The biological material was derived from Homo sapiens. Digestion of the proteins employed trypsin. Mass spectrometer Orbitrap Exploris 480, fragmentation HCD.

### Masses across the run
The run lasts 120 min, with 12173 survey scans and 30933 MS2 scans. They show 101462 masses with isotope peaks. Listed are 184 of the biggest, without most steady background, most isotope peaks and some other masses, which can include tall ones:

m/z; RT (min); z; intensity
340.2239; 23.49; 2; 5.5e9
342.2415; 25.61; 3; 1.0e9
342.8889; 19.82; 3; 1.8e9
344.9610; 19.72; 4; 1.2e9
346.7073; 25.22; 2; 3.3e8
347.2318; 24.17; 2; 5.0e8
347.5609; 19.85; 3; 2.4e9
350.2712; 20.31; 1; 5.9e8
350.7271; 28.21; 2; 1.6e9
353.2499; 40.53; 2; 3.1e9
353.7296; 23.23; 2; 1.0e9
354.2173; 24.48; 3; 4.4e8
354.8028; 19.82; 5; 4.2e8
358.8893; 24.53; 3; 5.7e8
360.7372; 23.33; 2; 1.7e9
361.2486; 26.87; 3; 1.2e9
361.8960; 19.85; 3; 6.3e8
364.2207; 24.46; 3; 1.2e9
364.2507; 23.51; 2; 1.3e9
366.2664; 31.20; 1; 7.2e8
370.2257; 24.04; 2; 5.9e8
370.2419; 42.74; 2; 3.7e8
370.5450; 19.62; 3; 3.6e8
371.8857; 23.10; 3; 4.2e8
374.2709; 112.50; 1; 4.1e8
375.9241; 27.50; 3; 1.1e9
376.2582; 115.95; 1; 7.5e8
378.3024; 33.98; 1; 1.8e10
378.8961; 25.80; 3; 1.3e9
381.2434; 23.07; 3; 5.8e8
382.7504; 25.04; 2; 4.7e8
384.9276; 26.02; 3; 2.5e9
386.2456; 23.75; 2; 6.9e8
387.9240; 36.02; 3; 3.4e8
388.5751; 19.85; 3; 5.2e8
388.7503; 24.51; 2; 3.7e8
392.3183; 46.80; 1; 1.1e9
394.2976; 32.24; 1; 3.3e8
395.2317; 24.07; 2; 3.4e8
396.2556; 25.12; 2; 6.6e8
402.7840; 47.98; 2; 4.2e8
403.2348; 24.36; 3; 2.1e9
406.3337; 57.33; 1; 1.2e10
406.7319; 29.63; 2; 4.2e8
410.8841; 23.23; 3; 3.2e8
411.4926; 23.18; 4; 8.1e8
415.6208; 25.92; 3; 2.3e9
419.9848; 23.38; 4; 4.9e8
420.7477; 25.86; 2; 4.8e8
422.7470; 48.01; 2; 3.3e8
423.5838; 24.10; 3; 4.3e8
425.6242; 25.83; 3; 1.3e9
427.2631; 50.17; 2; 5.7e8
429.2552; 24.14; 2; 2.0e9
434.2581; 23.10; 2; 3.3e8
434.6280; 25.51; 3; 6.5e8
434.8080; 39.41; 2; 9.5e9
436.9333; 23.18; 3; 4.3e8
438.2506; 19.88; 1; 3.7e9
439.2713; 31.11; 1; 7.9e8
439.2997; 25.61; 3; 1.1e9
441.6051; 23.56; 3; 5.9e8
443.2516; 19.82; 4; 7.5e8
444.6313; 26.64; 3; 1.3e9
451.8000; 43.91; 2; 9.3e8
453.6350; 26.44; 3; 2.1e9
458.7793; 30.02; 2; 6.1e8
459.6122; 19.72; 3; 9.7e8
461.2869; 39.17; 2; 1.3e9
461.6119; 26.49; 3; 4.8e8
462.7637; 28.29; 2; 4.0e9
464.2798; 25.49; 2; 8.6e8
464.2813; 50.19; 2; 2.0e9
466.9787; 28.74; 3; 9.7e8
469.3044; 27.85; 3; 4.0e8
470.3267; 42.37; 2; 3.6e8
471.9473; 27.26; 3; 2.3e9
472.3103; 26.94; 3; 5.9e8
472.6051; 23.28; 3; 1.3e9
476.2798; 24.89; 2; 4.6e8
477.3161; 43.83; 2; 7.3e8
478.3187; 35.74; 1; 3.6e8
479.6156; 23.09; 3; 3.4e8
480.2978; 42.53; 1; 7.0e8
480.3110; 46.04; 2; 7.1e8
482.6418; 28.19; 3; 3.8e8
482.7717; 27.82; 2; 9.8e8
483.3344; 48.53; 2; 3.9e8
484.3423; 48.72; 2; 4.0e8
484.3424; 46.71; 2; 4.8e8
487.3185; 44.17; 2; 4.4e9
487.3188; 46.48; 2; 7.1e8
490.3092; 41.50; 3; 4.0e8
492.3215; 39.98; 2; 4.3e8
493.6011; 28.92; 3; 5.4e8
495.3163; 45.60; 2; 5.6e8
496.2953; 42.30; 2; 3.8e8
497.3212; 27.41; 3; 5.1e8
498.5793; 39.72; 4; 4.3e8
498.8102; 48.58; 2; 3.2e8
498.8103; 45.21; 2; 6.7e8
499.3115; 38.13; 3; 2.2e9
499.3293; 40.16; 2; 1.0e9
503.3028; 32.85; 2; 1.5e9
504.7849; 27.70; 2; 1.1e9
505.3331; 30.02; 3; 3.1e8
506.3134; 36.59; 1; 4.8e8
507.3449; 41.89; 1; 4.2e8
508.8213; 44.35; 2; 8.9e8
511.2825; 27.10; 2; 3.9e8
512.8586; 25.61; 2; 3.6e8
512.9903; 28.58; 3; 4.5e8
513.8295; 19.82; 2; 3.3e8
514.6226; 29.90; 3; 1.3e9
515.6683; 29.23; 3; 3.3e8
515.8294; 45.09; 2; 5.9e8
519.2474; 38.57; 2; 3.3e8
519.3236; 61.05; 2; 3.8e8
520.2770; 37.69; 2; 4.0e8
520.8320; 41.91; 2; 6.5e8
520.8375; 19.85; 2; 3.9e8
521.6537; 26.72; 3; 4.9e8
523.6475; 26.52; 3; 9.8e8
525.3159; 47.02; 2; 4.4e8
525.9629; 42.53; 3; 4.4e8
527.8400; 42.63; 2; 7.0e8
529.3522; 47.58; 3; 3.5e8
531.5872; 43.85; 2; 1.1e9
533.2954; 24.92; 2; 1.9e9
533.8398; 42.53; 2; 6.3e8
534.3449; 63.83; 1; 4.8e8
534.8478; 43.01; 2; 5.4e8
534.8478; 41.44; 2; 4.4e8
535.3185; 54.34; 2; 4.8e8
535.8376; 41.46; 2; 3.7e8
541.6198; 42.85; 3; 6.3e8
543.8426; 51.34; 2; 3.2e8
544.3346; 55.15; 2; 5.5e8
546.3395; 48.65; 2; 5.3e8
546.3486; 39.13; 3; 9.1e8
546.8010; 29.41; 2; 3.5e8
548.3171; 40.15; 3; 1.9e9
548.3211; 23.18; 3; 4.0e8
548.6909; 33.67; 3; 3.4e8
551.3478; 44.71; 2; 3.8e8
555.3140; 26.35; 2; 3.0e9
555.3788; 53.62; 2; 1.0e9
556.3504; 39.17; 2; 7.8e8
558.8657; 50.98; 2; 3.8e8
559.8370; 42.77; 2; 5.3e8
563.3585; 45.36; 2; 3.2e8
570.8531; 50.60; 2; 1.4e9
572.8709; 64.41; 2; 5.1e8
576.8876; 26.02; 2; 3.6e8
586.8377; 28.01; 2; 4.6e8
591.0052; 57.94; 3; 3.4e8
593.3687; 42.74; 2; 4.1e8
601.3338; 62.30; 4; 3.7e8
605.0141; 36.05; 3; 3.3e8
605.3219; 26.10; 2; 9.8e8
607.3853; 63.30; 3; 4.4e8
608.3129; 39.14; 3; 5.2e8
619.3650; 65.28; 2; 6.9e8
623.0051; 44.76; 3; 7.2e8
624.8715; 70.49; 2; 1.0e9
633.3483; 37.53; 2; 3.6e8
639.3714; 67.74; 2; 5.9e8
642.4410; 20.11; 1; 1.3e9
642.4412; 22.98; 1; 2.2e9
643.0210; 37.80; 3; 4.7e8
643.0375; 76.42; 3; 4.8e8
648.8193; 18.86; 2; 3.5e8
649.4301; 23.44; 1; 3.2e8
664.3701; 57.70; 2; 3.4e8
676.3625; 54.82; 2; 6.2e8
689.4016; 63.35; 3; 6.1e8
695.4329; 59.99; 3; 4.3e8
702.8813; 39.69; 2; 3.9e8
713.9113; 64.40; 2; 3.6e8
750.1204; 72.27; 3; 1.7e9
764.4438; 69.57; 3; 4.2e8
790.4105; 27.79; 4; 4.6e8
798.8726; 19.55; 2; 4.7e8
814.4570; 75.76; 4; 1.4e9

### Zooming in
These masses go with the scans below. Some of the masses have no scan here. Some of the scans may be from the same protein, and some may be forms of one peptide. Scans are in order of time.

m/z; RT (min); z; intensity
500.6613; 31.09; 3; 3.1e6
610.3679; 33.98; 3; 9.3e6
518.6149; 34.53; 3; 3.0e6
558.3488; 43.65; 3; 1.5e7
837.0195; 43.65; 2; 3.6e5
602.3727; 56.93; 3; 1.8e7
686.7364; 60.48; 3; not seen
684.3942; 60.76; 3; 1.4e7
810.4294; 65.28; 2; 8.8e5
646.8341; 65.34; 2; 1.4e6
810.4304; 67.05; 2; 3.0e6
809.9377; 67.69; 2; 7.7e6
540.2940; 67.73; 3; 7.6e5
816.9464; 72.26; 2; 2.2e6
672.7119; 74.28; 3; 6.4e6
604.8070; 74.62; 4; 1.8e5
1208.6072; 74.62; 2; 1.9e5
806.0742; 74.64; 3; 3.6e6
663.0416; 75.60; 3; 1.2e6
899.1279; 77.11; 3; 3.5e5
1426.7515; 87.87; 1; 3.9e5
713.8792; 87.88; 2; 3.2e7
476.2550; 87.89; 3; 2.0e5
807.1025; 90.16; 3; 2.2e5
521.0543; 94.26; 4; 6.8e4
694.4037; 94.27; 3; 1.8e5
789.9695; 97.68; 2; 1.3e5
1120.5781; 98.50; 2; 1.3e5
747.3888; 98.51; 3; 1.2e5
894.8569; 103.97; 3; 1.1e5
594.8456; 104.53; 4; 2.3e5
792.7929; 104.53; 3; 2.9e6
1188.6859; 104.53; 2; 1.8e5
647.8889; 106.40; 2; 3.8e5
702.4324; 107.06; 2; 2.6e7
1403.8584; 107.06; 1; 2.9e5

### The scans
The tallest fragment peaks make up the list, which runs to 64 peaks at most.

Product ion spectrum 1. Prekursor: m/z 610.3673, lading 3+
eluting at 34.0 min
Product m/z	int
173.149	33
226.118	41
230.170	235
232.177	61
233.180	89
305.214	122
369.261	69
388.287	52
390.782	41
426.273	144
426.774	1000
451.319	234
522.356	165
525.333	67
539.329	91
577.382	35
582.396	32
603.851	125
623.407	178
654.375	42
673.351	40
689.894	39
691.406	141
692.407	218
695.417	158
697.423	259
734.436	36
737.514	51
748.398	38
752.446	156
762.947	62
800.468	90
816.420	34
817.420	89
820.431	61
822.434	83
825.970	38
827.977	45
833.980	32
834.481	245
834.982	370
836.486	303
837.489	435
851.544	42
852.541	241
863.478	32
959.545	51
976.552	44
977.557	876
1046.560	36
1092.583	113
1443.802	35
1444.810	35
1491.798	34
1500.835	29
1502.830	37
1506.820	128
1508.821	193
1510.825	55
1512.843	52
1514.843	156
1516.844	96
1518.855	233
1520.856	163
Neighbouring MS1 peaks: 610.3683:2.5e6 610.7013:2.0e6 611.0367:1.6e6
Identified fragments:
451.319  y1
522.356  y2
623.407  y3
752.446  y4
977.557  y6
1092.583  y7
737.514  b1
369.261  b1++
852.541  b2
426.774  b2++
539.329  b4++
603.851  b5++
654.375  b6++
689.894  b7++
734.436  y4-H2O
863.478  y5-NH3
959.545  y6-H2O
226.118  int(PQ)
305.214  cleaved tag
Possible identities:
1. (+304.21)-K(+304.21)DPQETAK(+304.21) - almost certain, 99%

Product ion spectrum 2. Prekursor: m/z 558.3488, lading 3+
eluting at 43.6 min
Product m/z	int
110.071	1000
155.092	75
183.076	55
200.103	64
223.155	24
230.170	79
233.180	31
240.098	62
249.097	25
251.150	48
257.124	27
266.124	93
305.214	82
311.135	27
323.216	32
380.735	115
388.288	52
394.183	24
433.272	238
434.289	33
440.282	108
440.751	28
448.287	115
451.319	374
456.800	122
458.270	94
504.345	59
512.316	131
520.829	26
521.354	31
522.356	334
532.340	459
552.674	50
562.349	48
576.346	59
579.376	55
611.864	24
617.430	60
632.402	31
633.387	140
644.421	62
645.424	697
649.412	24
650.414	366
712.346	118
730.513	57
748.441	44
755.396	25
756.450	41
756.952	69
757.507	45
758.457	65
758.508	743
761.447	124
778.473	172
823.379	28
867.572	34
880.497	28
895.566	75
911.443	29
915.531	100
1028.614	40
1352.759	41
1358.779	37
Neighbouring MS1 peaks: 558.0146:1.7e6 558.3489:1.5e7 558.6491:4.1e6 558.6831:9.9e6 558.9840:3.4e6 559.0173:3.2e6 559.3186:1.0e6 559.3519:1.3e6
Identified fragments:
451.319  y1
522.356  y2
650.414  y3
778.473  y4
915.531  y5
458.270  y5++
1028.614  y6
433.272  b1
532.340  b2
645.424  b3
758.508  b4
895.566  b5
448.287  b5++
512.316  b6++
576.346  b7++
611.864  b8++
434.289  y1-NH3
632.402  y3-H2O
633.387  y3-NH3
761.447  y4-NH3
504.345  a2
617.430  a3
730.513  a4
867.572  a5
552.674  p-NH3+++
200.103  int(QA)
223.155  int(LH-CO)
251.150  int(LH)
257.124  int(QQ)
266.124  int(HQ)
394.183  int(HQQ)
110.071  imm. H
305.214  cleaved tag
Possible identities:
1. (+304.21)-QVLLHQQAK(+304.21) - almost certain, 99%

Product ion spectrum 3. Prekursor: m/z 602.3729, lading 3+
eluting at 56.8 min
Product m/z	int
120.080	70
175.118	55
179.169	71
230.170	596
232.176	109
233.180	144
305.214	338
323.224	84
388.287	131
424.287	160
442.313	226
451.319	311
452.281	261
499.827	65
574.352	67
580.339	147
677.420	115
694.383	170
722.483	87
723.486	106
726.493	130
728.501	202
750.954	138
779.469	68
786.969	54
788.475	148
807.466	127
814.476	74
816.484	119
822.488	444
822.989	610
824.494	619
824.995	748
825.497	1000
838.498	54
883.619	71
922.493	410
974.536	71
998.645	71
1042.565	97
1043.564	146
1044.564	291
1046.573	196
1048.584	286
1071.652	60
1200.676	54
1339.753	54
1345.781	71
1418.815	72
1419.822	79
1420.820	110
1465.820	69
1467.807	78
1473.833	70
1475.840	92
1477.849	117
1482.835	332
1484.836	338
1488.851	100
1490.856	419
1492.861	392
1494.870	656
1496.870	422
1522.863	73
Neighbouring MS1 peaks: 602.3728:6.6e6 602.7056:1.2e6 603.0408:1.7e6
Identified fragments:
451.319  y1
883.619  y2
442.313  y2++
998.645  y3
499.827  y3++
677.420  y6++
452.281  b1
580.339  b2
694.383  b3
807.466  b4
922.493  b5
424.287  a1
779.469  a4
120.080  imm. F
305.214  cleaved tag
Possible identities:
1. (+304.21)-FQNLDK(+304.21)K(+304.21) - almost certain, 99%

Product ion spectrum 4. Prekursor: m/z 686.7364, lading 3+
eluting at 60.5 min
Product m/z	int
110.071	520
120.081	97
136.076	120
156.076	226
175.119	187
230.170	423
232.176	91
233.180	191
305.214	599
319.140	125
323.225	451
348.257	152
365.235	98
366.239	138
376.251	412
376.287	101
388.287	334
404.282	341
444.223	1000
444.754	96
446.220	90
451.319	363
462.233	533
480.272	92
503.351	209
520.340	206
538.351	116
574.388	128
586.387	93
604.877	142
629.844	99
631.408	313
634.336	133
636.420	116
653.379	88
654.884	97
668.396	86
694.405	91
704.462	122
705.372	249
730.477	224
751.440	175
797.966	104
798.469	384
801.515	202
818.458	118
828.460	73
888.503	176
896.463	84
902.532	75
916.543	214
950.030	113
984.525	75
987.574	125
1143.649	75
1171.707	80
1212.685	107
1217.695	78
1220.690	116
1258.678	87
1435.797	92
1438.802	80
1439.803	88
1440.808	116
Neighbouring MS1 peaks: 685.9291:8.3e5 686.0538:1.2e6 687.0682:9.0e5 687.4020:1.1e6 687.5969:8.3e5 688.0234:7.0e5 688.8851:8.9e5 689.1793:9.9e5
Identified fragments:
156.076  y1
319.140  y2
751.440  y3
888.503  y4
444.754  y4++
480.272  y5++
1143.649  y7
404.282  b1
503.351  b2
574.388  b3
631.408  b4
730.477  b5
801.515  b6
376.287  a1
110.071  imm. H
136.076  imm. Y
305.214  cleaved tag
Possible identities:
1. (+304.21)-VVAGVANALAHK(+304.21)YH - highly likely, 90%

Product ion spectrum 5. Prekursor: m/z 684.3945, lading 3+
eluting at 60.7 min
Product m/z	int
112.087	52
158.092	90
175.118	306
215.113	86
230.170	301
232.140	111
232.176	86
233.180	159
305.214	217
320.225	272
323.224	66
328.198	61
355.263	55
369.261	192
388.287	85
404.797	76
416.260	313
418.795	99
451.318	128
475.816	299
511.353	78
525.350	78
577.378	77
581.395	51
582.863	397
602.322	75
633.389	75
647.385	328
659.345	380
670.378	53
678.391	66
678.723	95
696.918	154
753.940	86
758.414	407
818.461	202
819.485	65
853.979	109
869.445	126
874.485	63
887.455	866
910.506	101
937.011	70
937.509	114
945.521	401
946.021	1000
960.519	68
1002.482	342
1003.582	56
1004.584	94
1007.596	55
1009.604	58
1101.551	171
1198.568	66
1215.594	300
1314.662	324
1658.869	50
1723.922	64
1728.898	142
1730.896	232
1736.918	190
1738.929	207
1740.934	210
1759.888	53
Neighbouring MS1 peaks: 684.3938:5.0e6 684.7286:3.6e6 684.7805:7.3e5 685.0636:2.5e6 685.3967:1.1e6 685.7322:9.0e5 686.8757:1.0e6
Identified fragments:
175.118  y1
232.140  y2
416.260  y4
602.322  y6
659.345  y7
758.414  y8
887.455  y9
1002.482  y10
1101.551  y11
1215.594  y12
1314.662  y13
369.261  b1++
418.795  b2++
475.816  b3++
525.350  b4++
582.863  b5++
647.385  b6++
696.918  b7++
753.940  b9++
818.461  b10++
853.979  b11++
158.092  y1-NH3
215.113  y2-NH3
328.198  y3-NH3
869.445  y9-H2O
1198.568  y12-NH3
678.391  p-H2O+++
678.723  p-NH3+++
112.087  imm. R-NH3
305.214  cleaved tag
Possible identities:
1. (+304.21)-K(+304.21)VNVDEVGGEALGR - almost certain, 99%

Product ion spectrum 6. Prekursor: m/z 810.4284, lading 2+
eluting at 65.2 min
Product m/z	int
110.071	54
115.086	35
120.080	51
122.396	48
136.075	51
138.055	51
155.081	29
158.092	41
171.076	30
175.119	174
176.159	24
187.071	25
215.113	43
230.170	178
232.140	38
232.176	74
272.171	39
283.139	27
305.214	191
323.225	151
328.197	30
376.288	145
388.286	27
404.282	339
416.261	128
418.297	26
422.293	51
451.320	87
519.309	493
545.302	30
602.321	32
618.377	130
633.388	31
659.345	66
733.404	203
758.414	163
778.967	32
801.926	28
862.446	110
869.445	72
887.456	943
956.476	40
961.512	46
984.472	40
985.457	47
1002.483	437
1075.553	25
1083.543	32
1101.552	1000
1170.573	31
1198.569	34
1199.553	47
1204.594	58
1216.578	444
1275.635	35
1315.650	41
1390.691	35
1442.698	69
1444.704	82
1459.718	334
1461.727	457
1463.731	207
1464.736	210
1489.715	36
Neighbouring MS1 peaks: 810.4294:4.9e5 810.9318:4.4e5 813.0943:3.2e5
Relative to scan 5, this peptide measures about 431.32 Da lighter. Shared peaks include that scan's y2, y4, y6, y7, y8, y9, y10 and y11.
Identified fragments:
175.119  y1
232.140  y2
416.261  y4
545.302  y5
602.321  y6
659.345  y7
758.414  y8
887.456  y9
1002.483  y10
1101.552  y11
1216.578  y12
404.282  b1
519.309  b2
618.377  b3
733.404  b4
862.446  b5
961.512  b6
1075.553  b8
1204.594  b9
1275.635  b10
158.092  y1-NH3
215.113  y2-NH3
328.197  y3-NH3
869.445  y9-H2O
984.472  y10-H2O
985.457  y10-NH3
1083.543  y11-H2O
1198.569  y12-H2O
1199.553  y12-NH3
376.288  a1
187.071  int(GE)
305.214  cleaved tag
Possible identities:
1. (+304.21)-VN(+0.98)VDEVGGEALGR - almost certain, 99%

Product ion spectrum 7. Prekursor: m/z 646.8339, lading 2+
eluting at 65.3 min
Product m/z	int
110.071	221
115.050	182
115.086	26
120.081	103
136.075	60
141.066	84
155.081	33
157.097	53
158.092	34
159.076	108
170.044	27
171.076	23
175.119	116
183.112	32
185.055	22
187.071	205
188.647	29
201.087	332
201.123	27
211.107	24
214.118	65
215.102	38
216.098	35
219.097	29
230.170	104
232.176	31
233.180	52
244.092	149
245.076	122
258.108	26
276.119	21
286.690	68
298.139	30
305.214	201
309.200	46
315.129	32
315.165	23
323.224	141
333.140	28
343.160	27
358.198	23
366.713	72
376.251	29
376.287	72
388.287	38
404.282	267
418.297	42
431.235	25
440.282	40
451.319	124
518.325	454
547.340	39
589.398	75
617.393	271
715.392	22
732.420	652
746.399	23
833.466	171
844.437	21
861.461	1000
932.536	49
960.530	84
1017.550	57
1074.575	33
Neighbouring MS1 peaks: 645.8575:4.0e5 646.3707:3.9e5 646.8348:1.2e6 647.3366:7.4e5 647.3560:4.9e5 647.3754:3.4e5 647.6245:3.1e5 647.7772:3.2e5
Identified fragments:
219.097  y2
276.119  y3
333.140  y4
404.282  b1
518.325  b2
617.393  b3
732.420  b4
861.461  b5
960.530  b6
1017.550  b7
1074.575  b8
201.087  y2-H2O
258.108  y3-H2O
315.129  y4-H2O
715.392  b4-NH3
844.437  b5-NH3
376.287  a1
589.398  a3
833.466  a5
932.536  a6
115.050  int(GG)
157.097  int(VG)
159.076  int(GE-CO)
187.071  int(GE)
214.118  int(NV)
215.102  int(VD)
244.092  int(GGE)
245.076  int(DE)
343.160  int(EVGG)
305.214  cleaved tag
Possible identities:
1. (+304.21)-VNVDEVGGEA - almost certain, 99%

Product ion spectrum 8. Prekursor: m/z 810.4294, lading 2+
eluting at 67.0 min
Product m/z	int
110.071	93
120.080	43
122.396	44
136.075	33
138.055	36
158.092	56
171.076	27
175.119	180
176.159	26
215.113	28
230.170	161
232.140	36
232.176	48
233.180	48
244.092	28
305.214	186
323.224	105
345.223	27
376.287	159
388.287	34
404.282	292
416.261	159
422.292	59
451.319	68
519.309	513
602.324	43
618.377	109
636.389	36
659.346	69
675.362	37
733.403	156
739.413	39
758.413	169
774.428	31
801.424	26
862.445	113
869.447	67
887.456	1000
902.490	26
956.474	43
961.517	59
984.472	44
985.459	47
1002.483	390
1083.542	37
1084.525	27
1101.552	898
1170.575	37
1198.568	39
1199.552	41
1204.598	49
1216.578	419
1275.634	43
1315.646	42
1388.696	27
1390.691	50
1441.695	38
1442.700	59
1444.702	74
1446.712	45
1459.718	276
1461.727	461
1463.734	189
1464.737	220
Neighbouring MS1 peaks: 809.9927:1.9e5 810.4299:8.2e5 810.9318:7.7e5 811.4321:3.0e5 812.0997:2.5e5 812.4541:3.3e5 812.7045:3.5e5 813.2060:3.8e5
The same precursor as scan 6, but 2 min later. Shared peaks include scan 6's y4, y6, y7, y8, y9, y10, y11 and y12.
Identified fragments:
175.119  y1
232.140  y2
345.223  y3
416.261  y4
602.324  y6
659.346  y7
758.413  y8
887.456  y9
1002.483  y10
1101.552  y11
1216.578  y12
404.282  b1
519.309  b2
618.377  b3
733.403  b4
862.445  b5
961.517  b6
1204.598  b9
1275.634  b10
158.092  y1-NH3
215.113  y2-NH3
869.447  y9-H2O
984.472  y10-H2O
985.459  y10-NH3
1083.542  y11-H2O
1084.525  y11-NH3
1198.568  y12-H2O
1199.552  y12-NH3
376.287  a1
801.424  p-H2O++
244.092  int(GGE)
305.214  cleaved tag
Possible identities:
1. (+304.21)-VN(+0.98)VDEVGGEALGR - almost certain, 99%

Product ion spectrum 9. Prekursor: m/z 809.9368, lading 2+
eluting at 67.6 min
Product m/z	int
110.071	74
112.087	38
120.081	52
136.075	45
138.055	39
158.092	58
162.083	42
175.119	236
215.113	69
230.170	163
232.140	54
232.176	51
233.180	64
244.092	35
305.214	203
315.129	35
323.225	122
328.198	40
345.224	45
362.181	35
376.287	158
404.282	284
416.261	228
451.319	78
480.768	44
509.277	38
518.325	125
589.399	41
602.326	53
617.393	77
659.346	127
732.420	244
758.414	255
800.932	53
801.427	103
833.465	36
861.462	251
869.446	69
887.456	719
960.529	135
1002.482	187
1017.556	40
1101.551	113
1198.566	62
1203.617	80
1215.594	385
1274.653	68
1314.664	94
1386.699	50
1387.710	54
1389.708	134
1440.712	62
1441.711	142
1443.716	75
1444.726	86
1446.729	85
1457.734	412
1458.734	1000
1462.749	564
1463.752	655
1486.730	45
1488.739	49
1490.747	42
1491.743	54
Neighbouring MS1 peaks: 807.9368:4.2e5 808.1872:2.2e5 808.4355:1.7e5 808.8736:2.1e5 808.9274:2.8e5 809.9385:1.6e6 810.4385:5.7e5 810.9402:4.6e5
Compared with scan 6, the neutral mass is about 0.98 Da lighter. Shared peaks include scan 6's y2, y4, y6, y7, y8, y9, y10 and y11. Moved by the same mass: that scan's b2 to 518.325, b3 to 617.393, b4 to 732.420, b5 to 861.462, b6 to 960.529.
Identified fragments:
175.119  y1
232.140  y2
345.224  y3
416.261  y4
602.326  y6
659.346  y7
758.414  y8
887.456  y9
1002.482  y10
1101.551  y11
1215.594  y12
404.282  b1
518.325  b2
617.393  b3
732.420  b4
861.462  b5
960.529  b6
1017.556  b7
1203.617  b9
1274.653  b10
158.092  y1-NH3
215.113  y2-NH3
328.198  y3-NH3
869.446  y9-H2O
1198.566  y12-NH3
376.287  a1
589.399  a3
833.465  a5
800.932  p-H2O++
801.427  p-NH3++
244.092  int(GGE)
315.129  int(GGEA)
112.087  imm. R-NH3
305.214  cleaved tag
Possible identities:
1. (+304.21)-VNVDEVGGEALGR - almost certain, 99%

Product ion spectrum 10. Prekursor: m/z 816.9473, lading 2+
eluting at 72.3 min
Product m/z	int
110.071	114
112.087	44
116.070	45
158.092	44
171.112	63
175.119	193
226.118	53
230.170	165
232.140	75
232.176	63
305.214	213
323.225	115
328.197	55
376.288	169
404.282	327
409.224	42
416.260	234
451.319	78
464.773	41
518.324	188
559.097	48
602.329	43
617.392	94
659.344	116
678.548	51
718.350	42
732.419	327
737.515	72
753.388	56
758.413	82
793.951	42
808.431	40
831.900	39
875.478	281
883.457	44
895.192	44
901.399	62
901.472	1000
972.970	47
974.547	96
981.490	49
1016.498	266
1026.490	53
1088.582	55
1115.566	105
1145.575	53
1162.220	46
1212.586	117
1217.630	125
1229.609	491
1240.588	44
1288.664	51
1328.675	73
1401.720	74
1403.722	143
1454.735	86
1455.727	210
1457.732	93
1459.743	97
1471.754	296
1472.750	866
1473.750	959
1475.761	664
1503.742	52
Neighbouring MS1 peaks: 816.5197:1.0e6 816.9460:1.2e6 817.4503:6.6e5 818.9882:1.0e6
Compared with scan 9, the neutral mass is about 14.02 Da heavier. Recurring here: that scan's b3, b4, y1, y2, y4, y6, y7 and y8. Shifted by that mass: that scan's b5 to 875.478, b6 to 974.547, b9 to 1217.630, b10 to 1288.664, y9 to 901.472.
Identified fragments:
175.119  y1
232.140  y2
416.260  y4
602.329  y6
659.344  y7
758.413  y8
901.472  y9
1016.498  y10
1115.566  y11
1229.609  y12
404.282  b1
518.324  b2
617.392  b3
732.419  b4
875.478  b5
974.547  b6
1088.582  b8
1217.630  b9
1288.664  b10
158.092  y1-NH3
328.197  y3-NH3
883.457  y9-H2O
1212.586  y12-NH3
376.288  a1
808.431  p-NH3++
171.112  int(LG)
112.087  imm. R-NH3
305.214  cleaved tag
Possible identities:
1. (+304.21)-VNVDE(+14.02)VGGEALGR - highly likely, 90%

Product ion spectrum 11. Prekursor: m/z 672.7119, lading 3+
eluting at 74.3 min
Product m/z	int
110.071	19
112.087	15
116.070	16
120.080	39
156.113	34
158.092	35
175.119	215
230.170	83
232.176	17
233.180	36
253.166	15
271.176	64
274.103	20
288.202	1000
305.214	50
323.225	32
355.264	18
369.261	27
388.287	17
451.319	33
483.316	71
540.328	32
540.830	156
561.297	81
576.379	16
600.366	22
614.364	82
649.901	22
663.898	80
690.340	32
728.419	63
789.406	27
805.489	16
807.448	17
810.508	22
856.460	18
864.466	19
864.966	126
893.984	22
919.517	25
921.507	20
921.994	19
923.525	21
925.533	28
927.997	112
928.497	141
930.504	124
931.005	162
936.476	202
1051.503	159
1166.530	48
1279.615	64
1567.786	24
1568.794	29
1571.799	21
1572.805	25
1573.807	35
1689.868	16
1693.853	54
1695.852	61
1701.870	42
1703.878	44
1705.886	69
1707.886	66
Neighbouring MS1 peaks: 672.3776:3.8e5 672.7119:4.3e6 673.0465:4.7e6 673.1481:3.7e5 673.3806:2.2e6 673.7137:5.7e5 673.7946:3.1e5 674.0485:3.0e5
Identified fragments:
175.119  y1
288.202  y2
561.297  y5
690.340  y6
789.406  y7
936.476  y8
1051.503  y9
1166.530  y10
1279.615  y11
369.261  b1++
483.316  b3++
540.830  b4++
614.364  b5++
663.898  b6++
728.419  b7++
807.448  b9++
864.966  b10++
921.507  b11++
158.092  y1-NH3
271.176  y2-NH3
856.460  b10-NH3++
274.103  int(TGD)
112.087  imm. R-NH3
120.080  imm. F
305.214  cleaved tag
Possible identities:
1. (+304.21)-K(+304.21)LDDFVETGDIR - almost certain, 99%

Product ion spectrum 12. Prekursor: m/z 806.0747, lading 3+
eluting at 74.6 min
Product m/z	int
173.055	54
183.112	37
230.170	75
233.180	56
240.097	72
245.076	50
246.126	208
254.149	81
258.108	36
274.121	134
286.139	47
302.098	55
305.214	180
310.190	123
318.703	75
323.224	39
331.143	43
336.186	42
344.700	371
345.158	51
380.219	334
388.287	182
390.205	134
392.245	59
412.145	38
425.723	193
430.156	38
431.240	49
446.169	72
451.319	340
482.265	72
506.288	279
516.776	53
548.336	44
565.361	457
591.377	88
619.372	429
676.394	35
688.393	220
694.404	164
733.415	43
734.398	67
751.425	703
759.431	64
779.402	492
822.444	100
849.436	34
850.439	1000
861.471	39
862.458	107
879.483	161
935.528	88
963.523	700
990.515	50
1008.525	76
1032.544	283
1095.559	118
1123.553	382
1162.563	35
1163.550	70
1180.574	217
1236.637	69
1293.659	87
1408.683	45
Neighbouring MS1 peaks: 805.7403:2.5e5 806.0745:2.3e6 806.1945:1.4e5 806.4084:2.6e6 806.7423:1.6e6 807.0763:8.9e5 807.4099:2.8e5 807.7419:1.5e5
Identified fragments:
451.319  y1
565.361  y2
694.404  y3
751.425  y4
879.483  y5
1008.525  y6
1180.574  y8
392.245  b1
506.288  b2
619.372  b3
779.402  b4
850.439  b5
963.523  b6
1123.553  b7
1236.637  b8
1293.659  b9
1408.683  b10
548.336  y2-NH3
676.394  y3-H2O
733.415  y4-H2O
734.398  y4-NH3
861.471  y5-H2O
862.458  y5-NH3
431.240  y5-H2O++
990.515  y6-H2O
1162.563  y8-H2O
1163.550  y8-NH3
591.377  a3
822.444  a5
935.528  a6
1095.559  a7
173.055  int(GD)
240.097  int(EQ-H2O)
245.076  int(DE)
246.126  int(LC(+57.02)-CO)
258.108  int(EQ)
274.121  int(LC(+57.02))
286.139  int(IGD)
302.098  int(GDE)
331.143  int(C(+57.02)IG)
345.158  int(LC(+57.02)A)
430.156  int(GDEQ)
446.169  int(C(+57.02)IGD)
305.214  cleaved tag
Possible identities:
1. (+304.21)-SNLC(+57.02)ALC(+57.02)IGDEQGENK(+304.21) - almost certain, 99%

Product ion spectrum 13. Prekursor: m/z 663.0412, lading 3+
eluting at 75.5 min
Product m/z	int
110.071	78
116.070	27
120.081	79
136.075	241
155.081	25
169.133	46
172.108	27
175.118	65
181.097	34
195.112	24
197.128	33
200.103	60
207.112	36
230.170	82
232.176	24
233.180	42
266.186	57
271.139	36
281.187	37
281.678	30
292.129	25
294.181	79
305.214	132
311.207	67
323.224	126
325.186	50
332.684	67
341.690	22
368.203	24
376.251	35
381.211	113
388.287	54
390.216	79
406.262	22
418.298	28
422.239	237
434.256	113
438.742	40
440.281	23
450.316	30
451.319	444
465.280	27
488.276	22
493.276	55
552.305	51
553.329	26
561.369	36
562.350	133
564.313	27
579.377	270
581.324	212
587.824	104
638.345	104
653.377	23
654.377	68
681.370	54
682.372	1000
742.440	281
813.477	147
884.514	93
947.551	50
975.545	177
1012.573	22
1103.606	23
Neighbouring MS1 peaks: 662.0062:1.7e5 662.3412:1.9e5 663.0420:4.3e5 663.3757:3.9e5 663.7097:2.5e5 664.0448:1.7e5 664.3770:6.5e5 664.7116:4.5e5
Identified fragments:
451.319  y1
579.377  y2
742.440  y3
813.477  y4
884.514  y5
1012.573  y6
653.377  y9++
434.256  b1
581.324  b2
682.372  b3
975.545  b6
1103.606  b7
561.369  y2-H2O
562.350  y2-NH3
281.678  y2-NH3++
406.262  a1
553.329  a2
654.377  a3
947.551  a6
169.133  int(PV-CO)
172.108  int(QA-CO)
195.112  int(PP)
197.128  int(PV)
200.103  int(QA)
271.139  int(QAA)
292.129  int(YQ)
294.181  int(PPV)
325.186  int(PVQ)
422.239  int(PPVQ)
493.276  int(PPVQA)
564.313  int(PPVQAA)
120.081  imm. F
136.075  imm. Y
305.214  cleaved tag
Possible identities:
1. (+304.21)-EFTPPVQAAYQK(+304.21) - almost certain, 99%

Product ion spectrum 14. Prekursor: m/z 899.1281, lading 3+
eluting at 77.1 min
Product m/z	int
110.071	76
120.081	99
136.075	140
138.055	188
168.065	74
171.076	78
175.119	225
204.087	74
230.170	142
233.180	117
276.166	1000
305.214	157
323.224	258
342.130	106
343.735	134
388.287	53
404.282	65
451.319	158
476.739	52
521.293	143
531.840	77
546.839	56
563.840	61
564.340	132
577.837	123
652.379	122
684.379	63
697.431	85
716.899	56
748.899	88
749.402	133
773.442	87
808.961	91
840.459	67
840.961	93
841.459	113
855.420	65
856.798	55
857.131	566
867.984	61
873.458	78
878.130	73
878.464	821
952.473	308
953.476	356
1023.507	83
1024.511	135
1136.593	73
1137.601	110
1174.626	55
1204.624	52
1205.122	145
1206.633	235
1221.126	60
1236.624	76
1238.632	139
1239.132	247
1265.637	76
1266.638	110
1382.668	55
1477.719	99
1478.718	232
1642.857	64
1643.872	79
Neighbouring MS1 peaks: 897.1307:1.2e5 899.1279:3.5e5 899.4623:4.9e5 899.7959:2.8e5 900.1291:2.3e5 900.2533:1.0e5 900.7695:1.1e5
Identified fragments:
175.119  y1
276.166  y2
855.420  y7
952.473  y8
476.739  y8++
1023.507  y9
1136.593  y10
1265.637  y11
1477.719  y13
697.431  b4-NH3
342.130  int(PDE)
136.075  imm. Y
305.214  cleaved tag
953.476  y8 isotope
1266.638  y11 isotope
Possible identities:
1. (+304.21)-GRPVPM(+15.99)M(+15.99)IPDELAPTYSLDTR - highly likely, 90%

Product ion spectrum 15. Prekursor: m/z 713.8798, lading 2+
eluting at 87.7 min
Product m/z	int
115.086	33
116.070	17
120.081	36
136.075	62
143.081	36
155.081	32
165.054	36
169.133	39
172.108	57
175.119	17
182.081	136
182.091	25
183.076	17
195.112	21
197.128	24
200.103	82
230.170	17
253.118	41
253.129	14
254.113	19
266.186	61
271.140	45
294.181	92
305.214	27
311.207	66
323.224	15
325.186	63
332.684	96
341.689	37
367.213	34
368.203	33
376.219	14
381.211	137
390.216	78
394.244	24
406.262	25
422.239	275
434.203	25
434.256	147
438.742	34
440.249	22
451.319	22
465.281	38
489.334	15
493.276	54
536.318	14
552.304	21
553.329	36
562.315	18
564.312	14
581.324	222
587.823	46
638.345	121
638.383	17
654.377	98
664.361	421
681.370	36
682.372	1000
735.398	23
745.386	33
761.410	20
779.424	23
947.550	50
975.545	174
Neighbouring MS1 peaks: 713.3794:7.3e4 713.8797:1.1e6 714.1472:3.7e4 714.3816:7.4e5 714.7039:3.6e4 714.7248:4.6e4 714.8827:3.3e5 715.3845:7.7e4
Relative to scan 13, this peptide measures about 560.36 Da lighter. Recurring here: that scan's b1, b2, b3 and b6. Shifted by that mass: that scan's y3 to 182.081 (y1 here), y4 to 253.118 (y2 here).
Identified fragments:
182.081  y1
253.118  y2
745.386  y7
434.256  b1
581.324  b2
682.372  b3
779.424  b4
975.545  b6
434.203  y4-H2O
664.361  b3-H2O
761.410  b4-H2O
406.262  a1
553.329  a2
654.377  a3
947.550  a6
115.086  int(AA-CO)
143.081  int(AA)
169.133  int(PV-CO)
172.108  int(QA-CO)
195.112  int(PP)
197.128  int(PV)
200.103  int(QA)
271.140  int(QAA)
294.181  int(PPV)
325.186  int(PVQ)
422.239  int(PPVQ)
493.276  int(PPVQA)
564.312  int(PPVQAA)
120.081  imm. F
136.075  imm. Y
305.214  cleaved tag
Possible identities:
1. (+304.21)-EFTPPVQAAY - almost certain, 99%

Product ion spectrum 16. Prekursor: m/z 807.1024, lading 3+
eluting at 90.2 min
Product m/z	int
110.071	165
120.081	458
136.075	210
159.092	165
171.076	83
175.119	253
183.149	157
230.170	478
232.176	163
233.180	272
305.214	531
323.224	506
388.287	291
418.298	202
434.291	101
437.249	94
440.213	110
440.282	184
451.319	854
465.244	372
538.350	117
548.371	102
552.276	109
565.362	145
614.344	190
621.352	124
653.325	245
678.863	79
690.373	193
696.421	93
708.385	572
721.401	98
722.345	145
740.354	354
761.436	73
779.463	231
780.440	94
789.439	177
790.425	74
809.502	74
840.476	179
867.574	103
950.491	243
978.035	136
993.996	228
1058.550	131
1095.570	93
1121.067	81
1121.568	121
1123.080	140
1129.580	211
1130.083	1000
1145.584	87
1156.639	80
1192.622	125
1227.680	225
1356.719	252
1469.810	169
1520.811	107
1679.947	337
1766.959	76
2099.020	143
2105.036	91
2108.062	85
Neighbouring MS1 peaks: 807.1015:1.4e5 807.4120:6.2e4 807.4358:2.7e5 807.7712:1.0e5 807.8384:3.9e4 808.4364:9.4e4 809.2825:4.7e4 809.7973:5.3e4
Identified fragments:
451.319  y1
867.574  y4
434.291  y4++
1156.639  y6
1227.680  y7
614.344  y7++
1356.719  y8
678.863  y8++
1469.810  y9
1679.947  y11
840.476  y11++
1766.959  y12
978.035  y14++
465.244  b1
552.276  b2
653.325  b3
740.354  b4
950.491  b6
1192.622  b8
722.345  b4-H2O
437.249  a1
120.081  imm. F
305.214  cleaved tag
Possible identities:
1. (+304.21)-C(+57.02)STSPLLEAC(+57.02)EFLRK(+304.21) - almost certain, 99%

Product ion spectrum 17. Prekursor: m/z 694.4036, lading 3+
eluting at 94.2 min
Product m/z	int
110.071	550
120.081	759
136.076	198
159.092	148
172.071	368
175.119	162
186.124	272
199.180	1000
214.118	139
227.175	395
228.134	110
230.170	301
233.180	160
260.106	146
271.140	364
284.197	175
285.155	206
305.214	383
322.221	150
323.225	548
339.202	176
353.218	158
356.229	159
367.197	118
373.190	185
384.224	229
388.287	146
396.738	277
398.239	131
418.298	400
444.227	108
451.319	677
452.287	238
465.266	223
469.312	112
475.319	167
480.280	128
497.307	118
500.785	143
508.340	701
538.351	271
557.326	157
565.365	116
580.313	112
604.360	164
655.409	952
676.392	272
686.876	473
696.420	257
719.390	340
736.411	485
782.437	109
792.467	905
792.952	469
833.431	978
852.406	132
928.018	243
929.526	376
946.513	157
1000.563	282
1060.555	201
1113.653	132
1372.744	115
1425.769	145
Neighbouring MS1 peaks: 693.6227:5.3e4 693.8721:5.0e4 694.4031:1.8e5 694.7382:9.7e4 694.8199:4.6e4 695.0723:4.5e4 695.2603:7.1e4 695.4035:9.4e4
Identified fragments:
451.319  y1
508.340  y2
655.409  y3
792.467  y4
396.738  y4++
929.526  y5
465.266  y5++
1000.563  y6
500.785  y6++
1113.653  y7
557.326  y7++
1372.744  y9
686.876  y9++
736.411  y10++
792.952  y11++
928.018  y14++
227.175  b2
284.197  b3
398.239  b4
497.307  b5
480.280  b5-NH3
199.180  a2
469.312  a5
172.071  int(GN)
186.124  int(NV-CO)
214.118  int(NV)
260.106  int(VC(+57.02))
271.140  int(GNV)
285.155  int(LGN)
373.190  int(LVC(+57.02))
384.224  int(LGNV)
444.227  int(C(+57.02)VLA)
110.071  imm. H
120.081  imm. F
305.214  cleaved tag
Possible identities:
1. LLGNVLVC(+57.02)VLAHHFGK(+304.21) - almost certain, 99%

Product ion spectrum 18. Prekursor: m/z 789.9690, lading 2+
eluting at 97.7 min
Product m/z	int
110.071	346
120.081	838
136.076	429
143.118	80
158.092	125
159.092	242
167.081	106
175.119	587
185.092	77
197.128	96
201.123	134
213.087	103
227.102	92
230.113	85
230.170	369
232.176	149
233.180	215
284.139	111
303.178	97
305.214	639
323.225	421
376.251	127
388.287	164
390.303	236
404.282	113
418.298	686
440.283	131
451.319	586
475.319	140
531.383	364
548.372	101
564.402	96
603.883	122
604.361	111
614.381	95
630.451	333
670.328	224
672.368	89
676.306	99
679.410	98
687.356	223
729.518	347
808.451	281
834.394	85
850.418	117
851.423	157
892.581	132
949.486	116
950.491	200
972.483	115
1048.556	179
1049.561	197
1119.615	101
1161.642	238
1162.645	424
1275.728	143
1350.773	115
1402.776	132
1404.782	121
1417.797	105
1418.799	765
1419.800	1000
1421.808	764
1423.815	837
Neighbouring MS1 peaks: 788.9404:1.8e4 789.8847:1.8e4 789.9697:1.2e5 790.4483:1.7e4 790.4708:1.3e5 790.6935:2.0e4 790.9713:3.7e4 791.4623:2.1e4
Identified fragments:
175.119  y1
303.178  y2
687.356  y5
850.418  y6
949.486  y7
1048.556  y8
1161.642  y9
418.298  b1
531.383  b2
630.451  b3
729.518  b4
892.581  b5
158.092  y1-NH3
670.328  y5-NH3
390.303  a1
136.076  imm. Y
159.092  imm. W
305.214  cleaved tag
1049.561  y8 isotope
Possible identities:
1. (+304.21)-LLVVYPWTQR - almost certain, 99%

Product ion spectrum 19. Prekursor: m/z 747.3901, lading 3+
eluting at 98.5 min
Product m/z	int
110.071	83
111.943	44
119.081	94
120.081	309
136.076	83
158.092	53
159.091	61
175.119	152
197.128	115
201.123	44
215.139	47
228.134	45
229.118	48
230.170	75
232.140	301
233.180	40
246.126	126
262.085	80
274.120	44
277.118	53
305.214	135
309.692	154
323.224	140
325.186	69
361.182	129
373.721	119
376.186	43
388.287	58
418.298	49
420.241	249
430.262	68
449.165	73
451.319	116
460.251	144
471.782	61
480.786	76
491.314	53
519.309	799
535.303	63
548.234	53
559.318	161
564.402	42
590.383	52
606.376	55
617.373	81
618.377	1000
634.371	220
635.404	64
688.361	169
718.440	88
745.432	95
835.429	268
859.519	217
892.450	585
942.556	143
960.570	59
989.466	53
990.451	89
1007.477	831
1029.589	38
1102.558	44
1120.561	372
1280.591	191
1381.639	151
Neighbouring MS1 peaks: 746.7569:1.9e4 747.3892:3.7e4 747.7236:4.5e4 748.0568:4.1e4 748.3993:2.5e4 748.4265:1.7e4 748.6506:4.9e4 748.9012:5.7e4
Identified fragments:
175.119  y1
232.140  y2
361.182  y3
460.251  y4
559.318  y5
688.361  y6
835.429  y7
892.450  y8
1007.477  y9
1120.561  y10
1280.591  y11
1381.639  y12
420.241  b1
519.309  b2
618.377  b3
859.519  b5
960.570  b6
158.092  y1-NH3
989.466  y9-H2O
990.451  y9-NH3
1102.558  y10-H2O
942.556  b6-H2O
491.314  a2
590.383  a3
197.128  int(IT-H2O)
201.123  int(LD-CO)
215.139  int(IT)
228.134  int(VQ)
229.118  int(LD)
246.126  int(C(+57.02)L-CO)
262.085  int(TC(+57.02))
274.120  int(C(+57.02)L)
277.118  int(FE)
376.186  int(FEV)
449.165  int(DGFE)
120.081  imm. F
305.214  cleaved tag
Possible identities:
1. (+304.21)-DVVQITC(+57.02)LDGFEVVEGR - almost certain, 99%

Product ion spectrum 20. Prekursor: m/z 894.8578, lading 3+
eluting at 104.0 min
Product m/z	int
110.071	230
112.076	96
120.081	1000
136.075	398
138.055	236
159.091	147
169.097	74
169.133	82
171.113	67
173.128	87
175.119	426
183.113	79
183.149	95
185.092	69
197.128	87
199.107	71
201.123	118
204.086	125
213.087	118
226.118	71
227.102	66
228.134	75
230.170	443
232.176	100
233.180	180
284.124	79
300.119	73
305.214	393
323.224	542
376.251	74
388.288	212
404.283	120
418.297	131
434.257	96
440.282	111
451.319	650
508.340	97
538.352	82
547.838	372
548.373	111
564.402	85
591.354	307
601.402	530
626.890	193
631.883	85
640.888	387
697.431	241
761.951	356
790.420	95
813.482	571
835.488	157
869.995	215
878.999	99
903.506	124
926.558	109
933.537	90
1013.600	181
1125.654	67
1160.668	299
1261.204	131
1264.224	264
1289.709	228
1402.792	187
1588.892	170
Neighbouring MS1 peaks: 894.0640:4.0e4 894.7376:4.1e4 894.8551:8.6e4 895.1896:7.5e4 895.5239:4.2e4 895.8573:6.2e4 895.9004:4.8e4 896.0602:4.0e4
Identified fragments:
175.119  y1
601.402  y5
813.482  y7
926.558  y8
1013.600  y9
1160.668  y10
1289.709  y11
1402.792  y12
1588.892  y14
434.257  b1
547.838  b4++
591.354  b5++
640.888  b6++
697.431  b7++
761.951  b8++
835.488  b9++
878.999  b10++
631.883  b6-H2O++
869.995  b10-H2O++
173.128  int(SI-CO)
183.113  int(SI-H2O)
185.092  int(PD-CO)
201.123  int(SI)
213.087  int(PD)
300.119  int(PDS)
120.081  imm. F
305.214  cleaved tag
Possible identities:
1. (+304.21)-EK(+304.21)LDSVIEFSIPDSLLIR - almost certain, 99%

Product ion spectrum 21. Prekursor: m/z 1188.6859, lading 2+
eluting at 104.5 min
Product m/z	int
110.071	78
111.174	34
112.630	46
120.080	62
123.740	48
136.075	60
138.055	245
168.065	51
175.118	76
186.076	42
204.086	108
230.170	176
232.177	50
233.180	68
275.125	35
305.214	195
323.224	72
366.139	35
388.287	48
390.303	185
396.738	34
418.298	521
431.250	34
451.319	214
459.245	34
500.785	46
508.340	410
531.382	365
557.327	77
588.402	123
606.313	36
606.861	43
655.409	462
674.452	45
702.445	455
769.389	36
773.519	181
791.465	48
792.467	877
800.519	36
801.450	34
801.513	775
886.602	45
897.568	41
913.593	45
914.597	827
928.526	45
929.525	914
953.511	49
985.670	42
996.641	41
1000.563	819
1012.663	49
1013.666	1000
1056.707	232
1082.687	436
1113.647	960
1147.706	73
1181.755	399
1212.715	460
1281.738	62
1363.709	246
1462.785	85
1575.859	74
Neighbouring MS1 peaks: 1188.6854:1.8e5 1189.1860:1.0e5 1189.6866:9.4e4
Relative to scan 17, the neutral mass is about 295.17 Da heavier. Recurring here: that scan's y1, y2, y3, y4, y5, y6 and y7.
Identified fragments:
451.319  y1
508.340  y2
655.409  y3
792.467  y4
929.525  y5
1000.563  y6
1113.647  y7
1212.715  y8
606.861  y8++
1363.709  y9
1462.785  y10
1575.859  y11
418.298  b1
531.382  b2
588.402  b3
702.445  b4
801.513  b5
914.597  b6
1013.666  b7
897.568  b6-NH3
996.641  b7-NH3
390.303  a1
674.452  a4
773.519  a5
886.602  a6
985.670  a7
275.125  int(HH)
459.245  int(LAHH)
110.071  imm. H
120.080  imm. F
305.214  cleaved tag
Possible identities:
1. (+304.21)-LLGNVLVC(+47.98)VLAHHFGK(+304.21) - highly likely, 90%

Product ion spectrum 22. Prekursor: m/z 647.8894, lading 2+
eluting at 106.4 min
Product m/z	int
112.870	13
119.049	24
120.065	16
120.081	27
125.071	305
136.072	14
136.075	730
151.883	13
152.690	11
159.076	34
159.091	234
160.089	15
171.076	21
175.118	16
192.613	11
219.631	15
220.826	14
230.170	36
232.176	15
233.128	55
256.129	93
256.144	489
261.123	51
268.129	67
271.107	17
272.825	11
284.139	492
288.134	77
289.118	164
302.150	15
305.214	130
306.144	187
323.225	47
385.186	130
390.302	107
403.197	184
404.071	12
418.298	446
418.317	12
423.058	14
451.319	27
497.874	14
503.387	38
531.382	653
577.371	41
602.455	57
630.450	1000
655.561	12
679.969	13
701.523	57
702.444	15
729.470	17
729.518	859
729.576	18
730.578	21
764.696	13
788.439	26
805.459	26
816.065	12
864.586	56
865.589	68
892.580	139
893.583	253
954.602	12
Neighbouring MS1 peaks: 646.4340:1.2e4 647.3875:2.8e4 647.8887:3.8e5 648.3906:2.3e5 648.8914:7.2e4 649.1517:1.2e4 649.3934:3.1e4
Compared with scan 18, this peptide measures about 284.16 Da lighter. Recurring here: scan 18's b1, b2, b3, b4 and b5. Moved by the same mass: scan 18's y5 to 403.197 (y3 here).
Identified fragments:
120.065  y1
306.144  y2
403.197  y3
418.298  b1
531.382  b2
630.450  b3
729.518  b4
892.580  b5
288.134  y2-H2O
385.186  y3-H2O
390.302  a1
503.387  a2
602.455  a3
701.523  a4
864.586  a5
233.128  int(YP-CO)
256.144  int(PW-CO)
261.123  int(YP)
284.139  int(PW)
136.075  imm. Y
159.091  imm. W
305.214  cleaved tag
Possible identities:
1. (+304.21)-LLVVYPWT - almost certain, 99%

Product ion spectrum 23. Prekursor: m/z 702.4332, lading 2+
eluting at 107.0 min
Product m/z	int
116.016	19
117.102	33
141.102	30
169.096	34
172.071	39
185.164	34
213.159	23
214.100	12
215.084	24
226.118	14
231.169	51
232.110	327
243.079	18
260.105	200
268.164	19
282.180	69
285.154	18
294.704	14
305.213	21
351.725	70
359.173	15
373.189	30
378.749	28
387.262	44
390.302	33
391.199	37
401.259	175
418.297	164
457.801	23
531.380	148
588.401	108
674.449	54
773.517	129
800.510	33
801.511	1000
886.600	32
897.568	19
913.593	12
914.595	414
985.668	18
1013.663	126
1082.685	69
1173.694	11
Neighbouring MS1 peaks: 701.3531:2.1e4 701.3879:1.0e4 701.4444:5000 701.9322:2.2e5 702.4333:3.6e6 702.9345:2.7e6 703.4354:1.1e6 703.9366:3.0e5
Compared with scan 21, the neutral mass is about 972.51 Da lighter. The peaks in common include that scan's b1, b2, b3, b5, b6 and b7. Shifted by that mass: scan 21's y9 to 391.199 (y3 here).
Identified fragments:
231.169  y2
391.199  y3
418.297  b1
531.380  b2
588.401  b3
801.511  b5
914.595  b6
1013.663  b7
1173.694  b8
213.159  y2-H2O
373.189  y3-H2O
897.568  b6-NH3
390.302  a1
773.517  a5
886.600  a6
985.668  a7
172.071  int(GN)
232.110  int(VC(+57.02)-CO)
260.105  int(VC(+57.02))
285.154  int(LGN)
359.173  int(VC(+57.02)V)
305.213  cleaved tag
Possible identities:
1. (+304.21)-LLGNVLVC(+57.02)VL - almost certain, 99%

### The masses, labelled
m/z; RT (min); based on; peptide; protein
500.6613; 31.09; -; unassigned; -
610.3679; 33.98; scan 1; (+304.21)-K(+304.21)DPQETAK(+304.21); MVP
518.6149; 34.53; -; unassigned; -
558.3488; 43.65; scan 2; (+304.21)-QVLLHQQAK(+304.21); LTF
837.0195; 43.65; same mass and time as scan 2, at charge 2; (+304.21)-QVLLHQQAK(+304.21); LTF
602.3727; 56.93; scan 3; (+304.21)-FQNLDK(+304.21)K(+304.21); ARPC1B
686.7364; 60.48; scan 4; (+304.21)-VVAGVANALAHK(+304.21)YH; HBB (or a close relative)
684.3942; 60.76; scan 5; (+304.21)-K(+304.21)VNVDEVGGEALGR; HBB (or a close relative)
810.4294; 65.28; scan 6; (+304.21)-VN(+0.98)VDEVGGEALGR; HBB (or a close relative)
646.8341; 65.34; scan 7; (+304.21)-VNVDEVGGEA; HBB (or a close relative)
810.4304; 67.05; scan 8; (+304.21)-VN(+0.98)VDEVGGEALGR; HBB (or a close relative)
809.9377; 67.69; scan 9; (+304.21)-VNVDEVGGEALGR; HBB (or a close relative)
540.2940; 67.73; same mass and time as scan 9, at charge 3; (+304.21)-VNVDEVGGEALGR; HBB (or a close relative)
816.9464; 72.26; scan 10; (+304.21)-VNVDE(+14.02)VGGEALGR; HBB (or a close relative)
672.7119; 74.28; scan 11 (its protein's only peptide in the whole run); (+304.21)-K(+304.21)LDDFVETGDIR; SCARB2 (rests on one peptide)
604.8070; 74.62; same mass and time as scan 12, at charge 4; (+304.21)-SNLC(+57.02)ALC(+57.02)IGDEQGENK(+304.21); LTF
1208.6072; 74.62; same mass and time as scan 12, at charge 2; (+304.21)-SNLC(+57.02)ALC(+57.02)IGDEQGENK(+304.21); LTF
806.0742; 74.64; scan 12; (+304.21)-SNLC(+57.02)ALC(+57.02)IGDEQGENK(+304.21); LTF
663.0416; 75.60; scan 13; (+304.21)-EFTPPVQAAYQK(+304.21); HBB (or a close relative)
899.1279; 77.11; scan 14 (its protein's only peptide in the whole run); (+304.21)-GRPVPM(+15.99)M(+15.99)IPDELAPTYSLDTR; EML2 (rests on one peptide)
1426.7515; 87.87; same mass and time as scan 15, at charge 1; (+304.21)-EFTPPVQAAY; HBB (or a close relative)
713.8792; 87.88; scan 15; (+304.21)-EFTPPVQAAY; HBB (or a close relative)
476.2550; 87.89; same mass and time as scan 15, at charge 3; (+304.21)-EFTPPVQAAY; HBB (or a close relative)
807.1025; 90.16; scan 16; (+304.21)-C(+57.02)STSPLLEAC(+57.02)EFLRK(+304.21); LTF
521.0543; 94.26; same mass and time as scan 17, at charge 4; LLGNVLVC(+57.02)VLAHHFGK(+304.21); HBB (or a close relative)
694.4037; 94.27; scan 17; LLGNVLVC(+57.02)VLAHHFGK(+304.21); HBB (or a close relative)
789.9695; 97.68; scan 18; (+304.21)-LLVVYPWTQR; HBB (or a close relative)
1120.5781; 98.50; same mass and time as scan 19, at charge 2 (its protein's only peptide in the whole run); (+304.21)-DVVQITC(+57.02)LDGFEVVEGR; C1S (rests on one peptide)
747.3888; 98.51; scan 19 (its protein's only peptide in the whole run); (+304.21)-DVVQITC(+57.02)LDGFEVVEGR; C1S (rests on one peptide)
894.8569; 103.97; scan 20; (+304.21)-EK(+304.21)LDSVIEFSIPDSLLIR; AK2
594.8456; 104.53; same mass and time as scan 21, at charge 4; (+304.21)-LLGNVLVC(+47.98)VLAHHFGK(+304.21); HBB (or a close relative)
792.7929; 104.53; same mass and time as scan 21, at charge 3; (+304.21)-LLGNVLVC(+47.98)VLAHHFGK(+304.21); HBB (or a close relative)
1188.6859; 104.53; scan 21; (+304.21)-LLGNVLVC(+47.98)VLAHHFGK(+304.21); HBB (or a close relative)
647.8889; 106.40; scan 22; (+304.21)-LLVVYPWT; HBB (or a close relative)
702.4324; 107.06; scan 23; (+304.21)-LLGNVLVC(+57.02)VL; HBB (or a close relative)
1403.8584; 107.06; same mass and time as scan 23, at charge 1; (+304.21)-LLGNVLVC(+57.02)VL; HBB (or a close relative)

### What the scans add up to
- Scans 2, 12 and 16: 3 peptides of Lactotransferrin (LTF, P02788). These scans cover residues 520-535, 630-638 and 696-710 of its 710 residues.
- Scans 4, 5, 6, 7, 8, 9, 10, 13, 15, 17, 18, 21, 22 and 23: 10 peptides of Hemoglobin subunit beta (HBB, P68871). These scans cover residues 18-41 and 106-147 of its 147 residues. 4 of the peptides could also come from a close relative.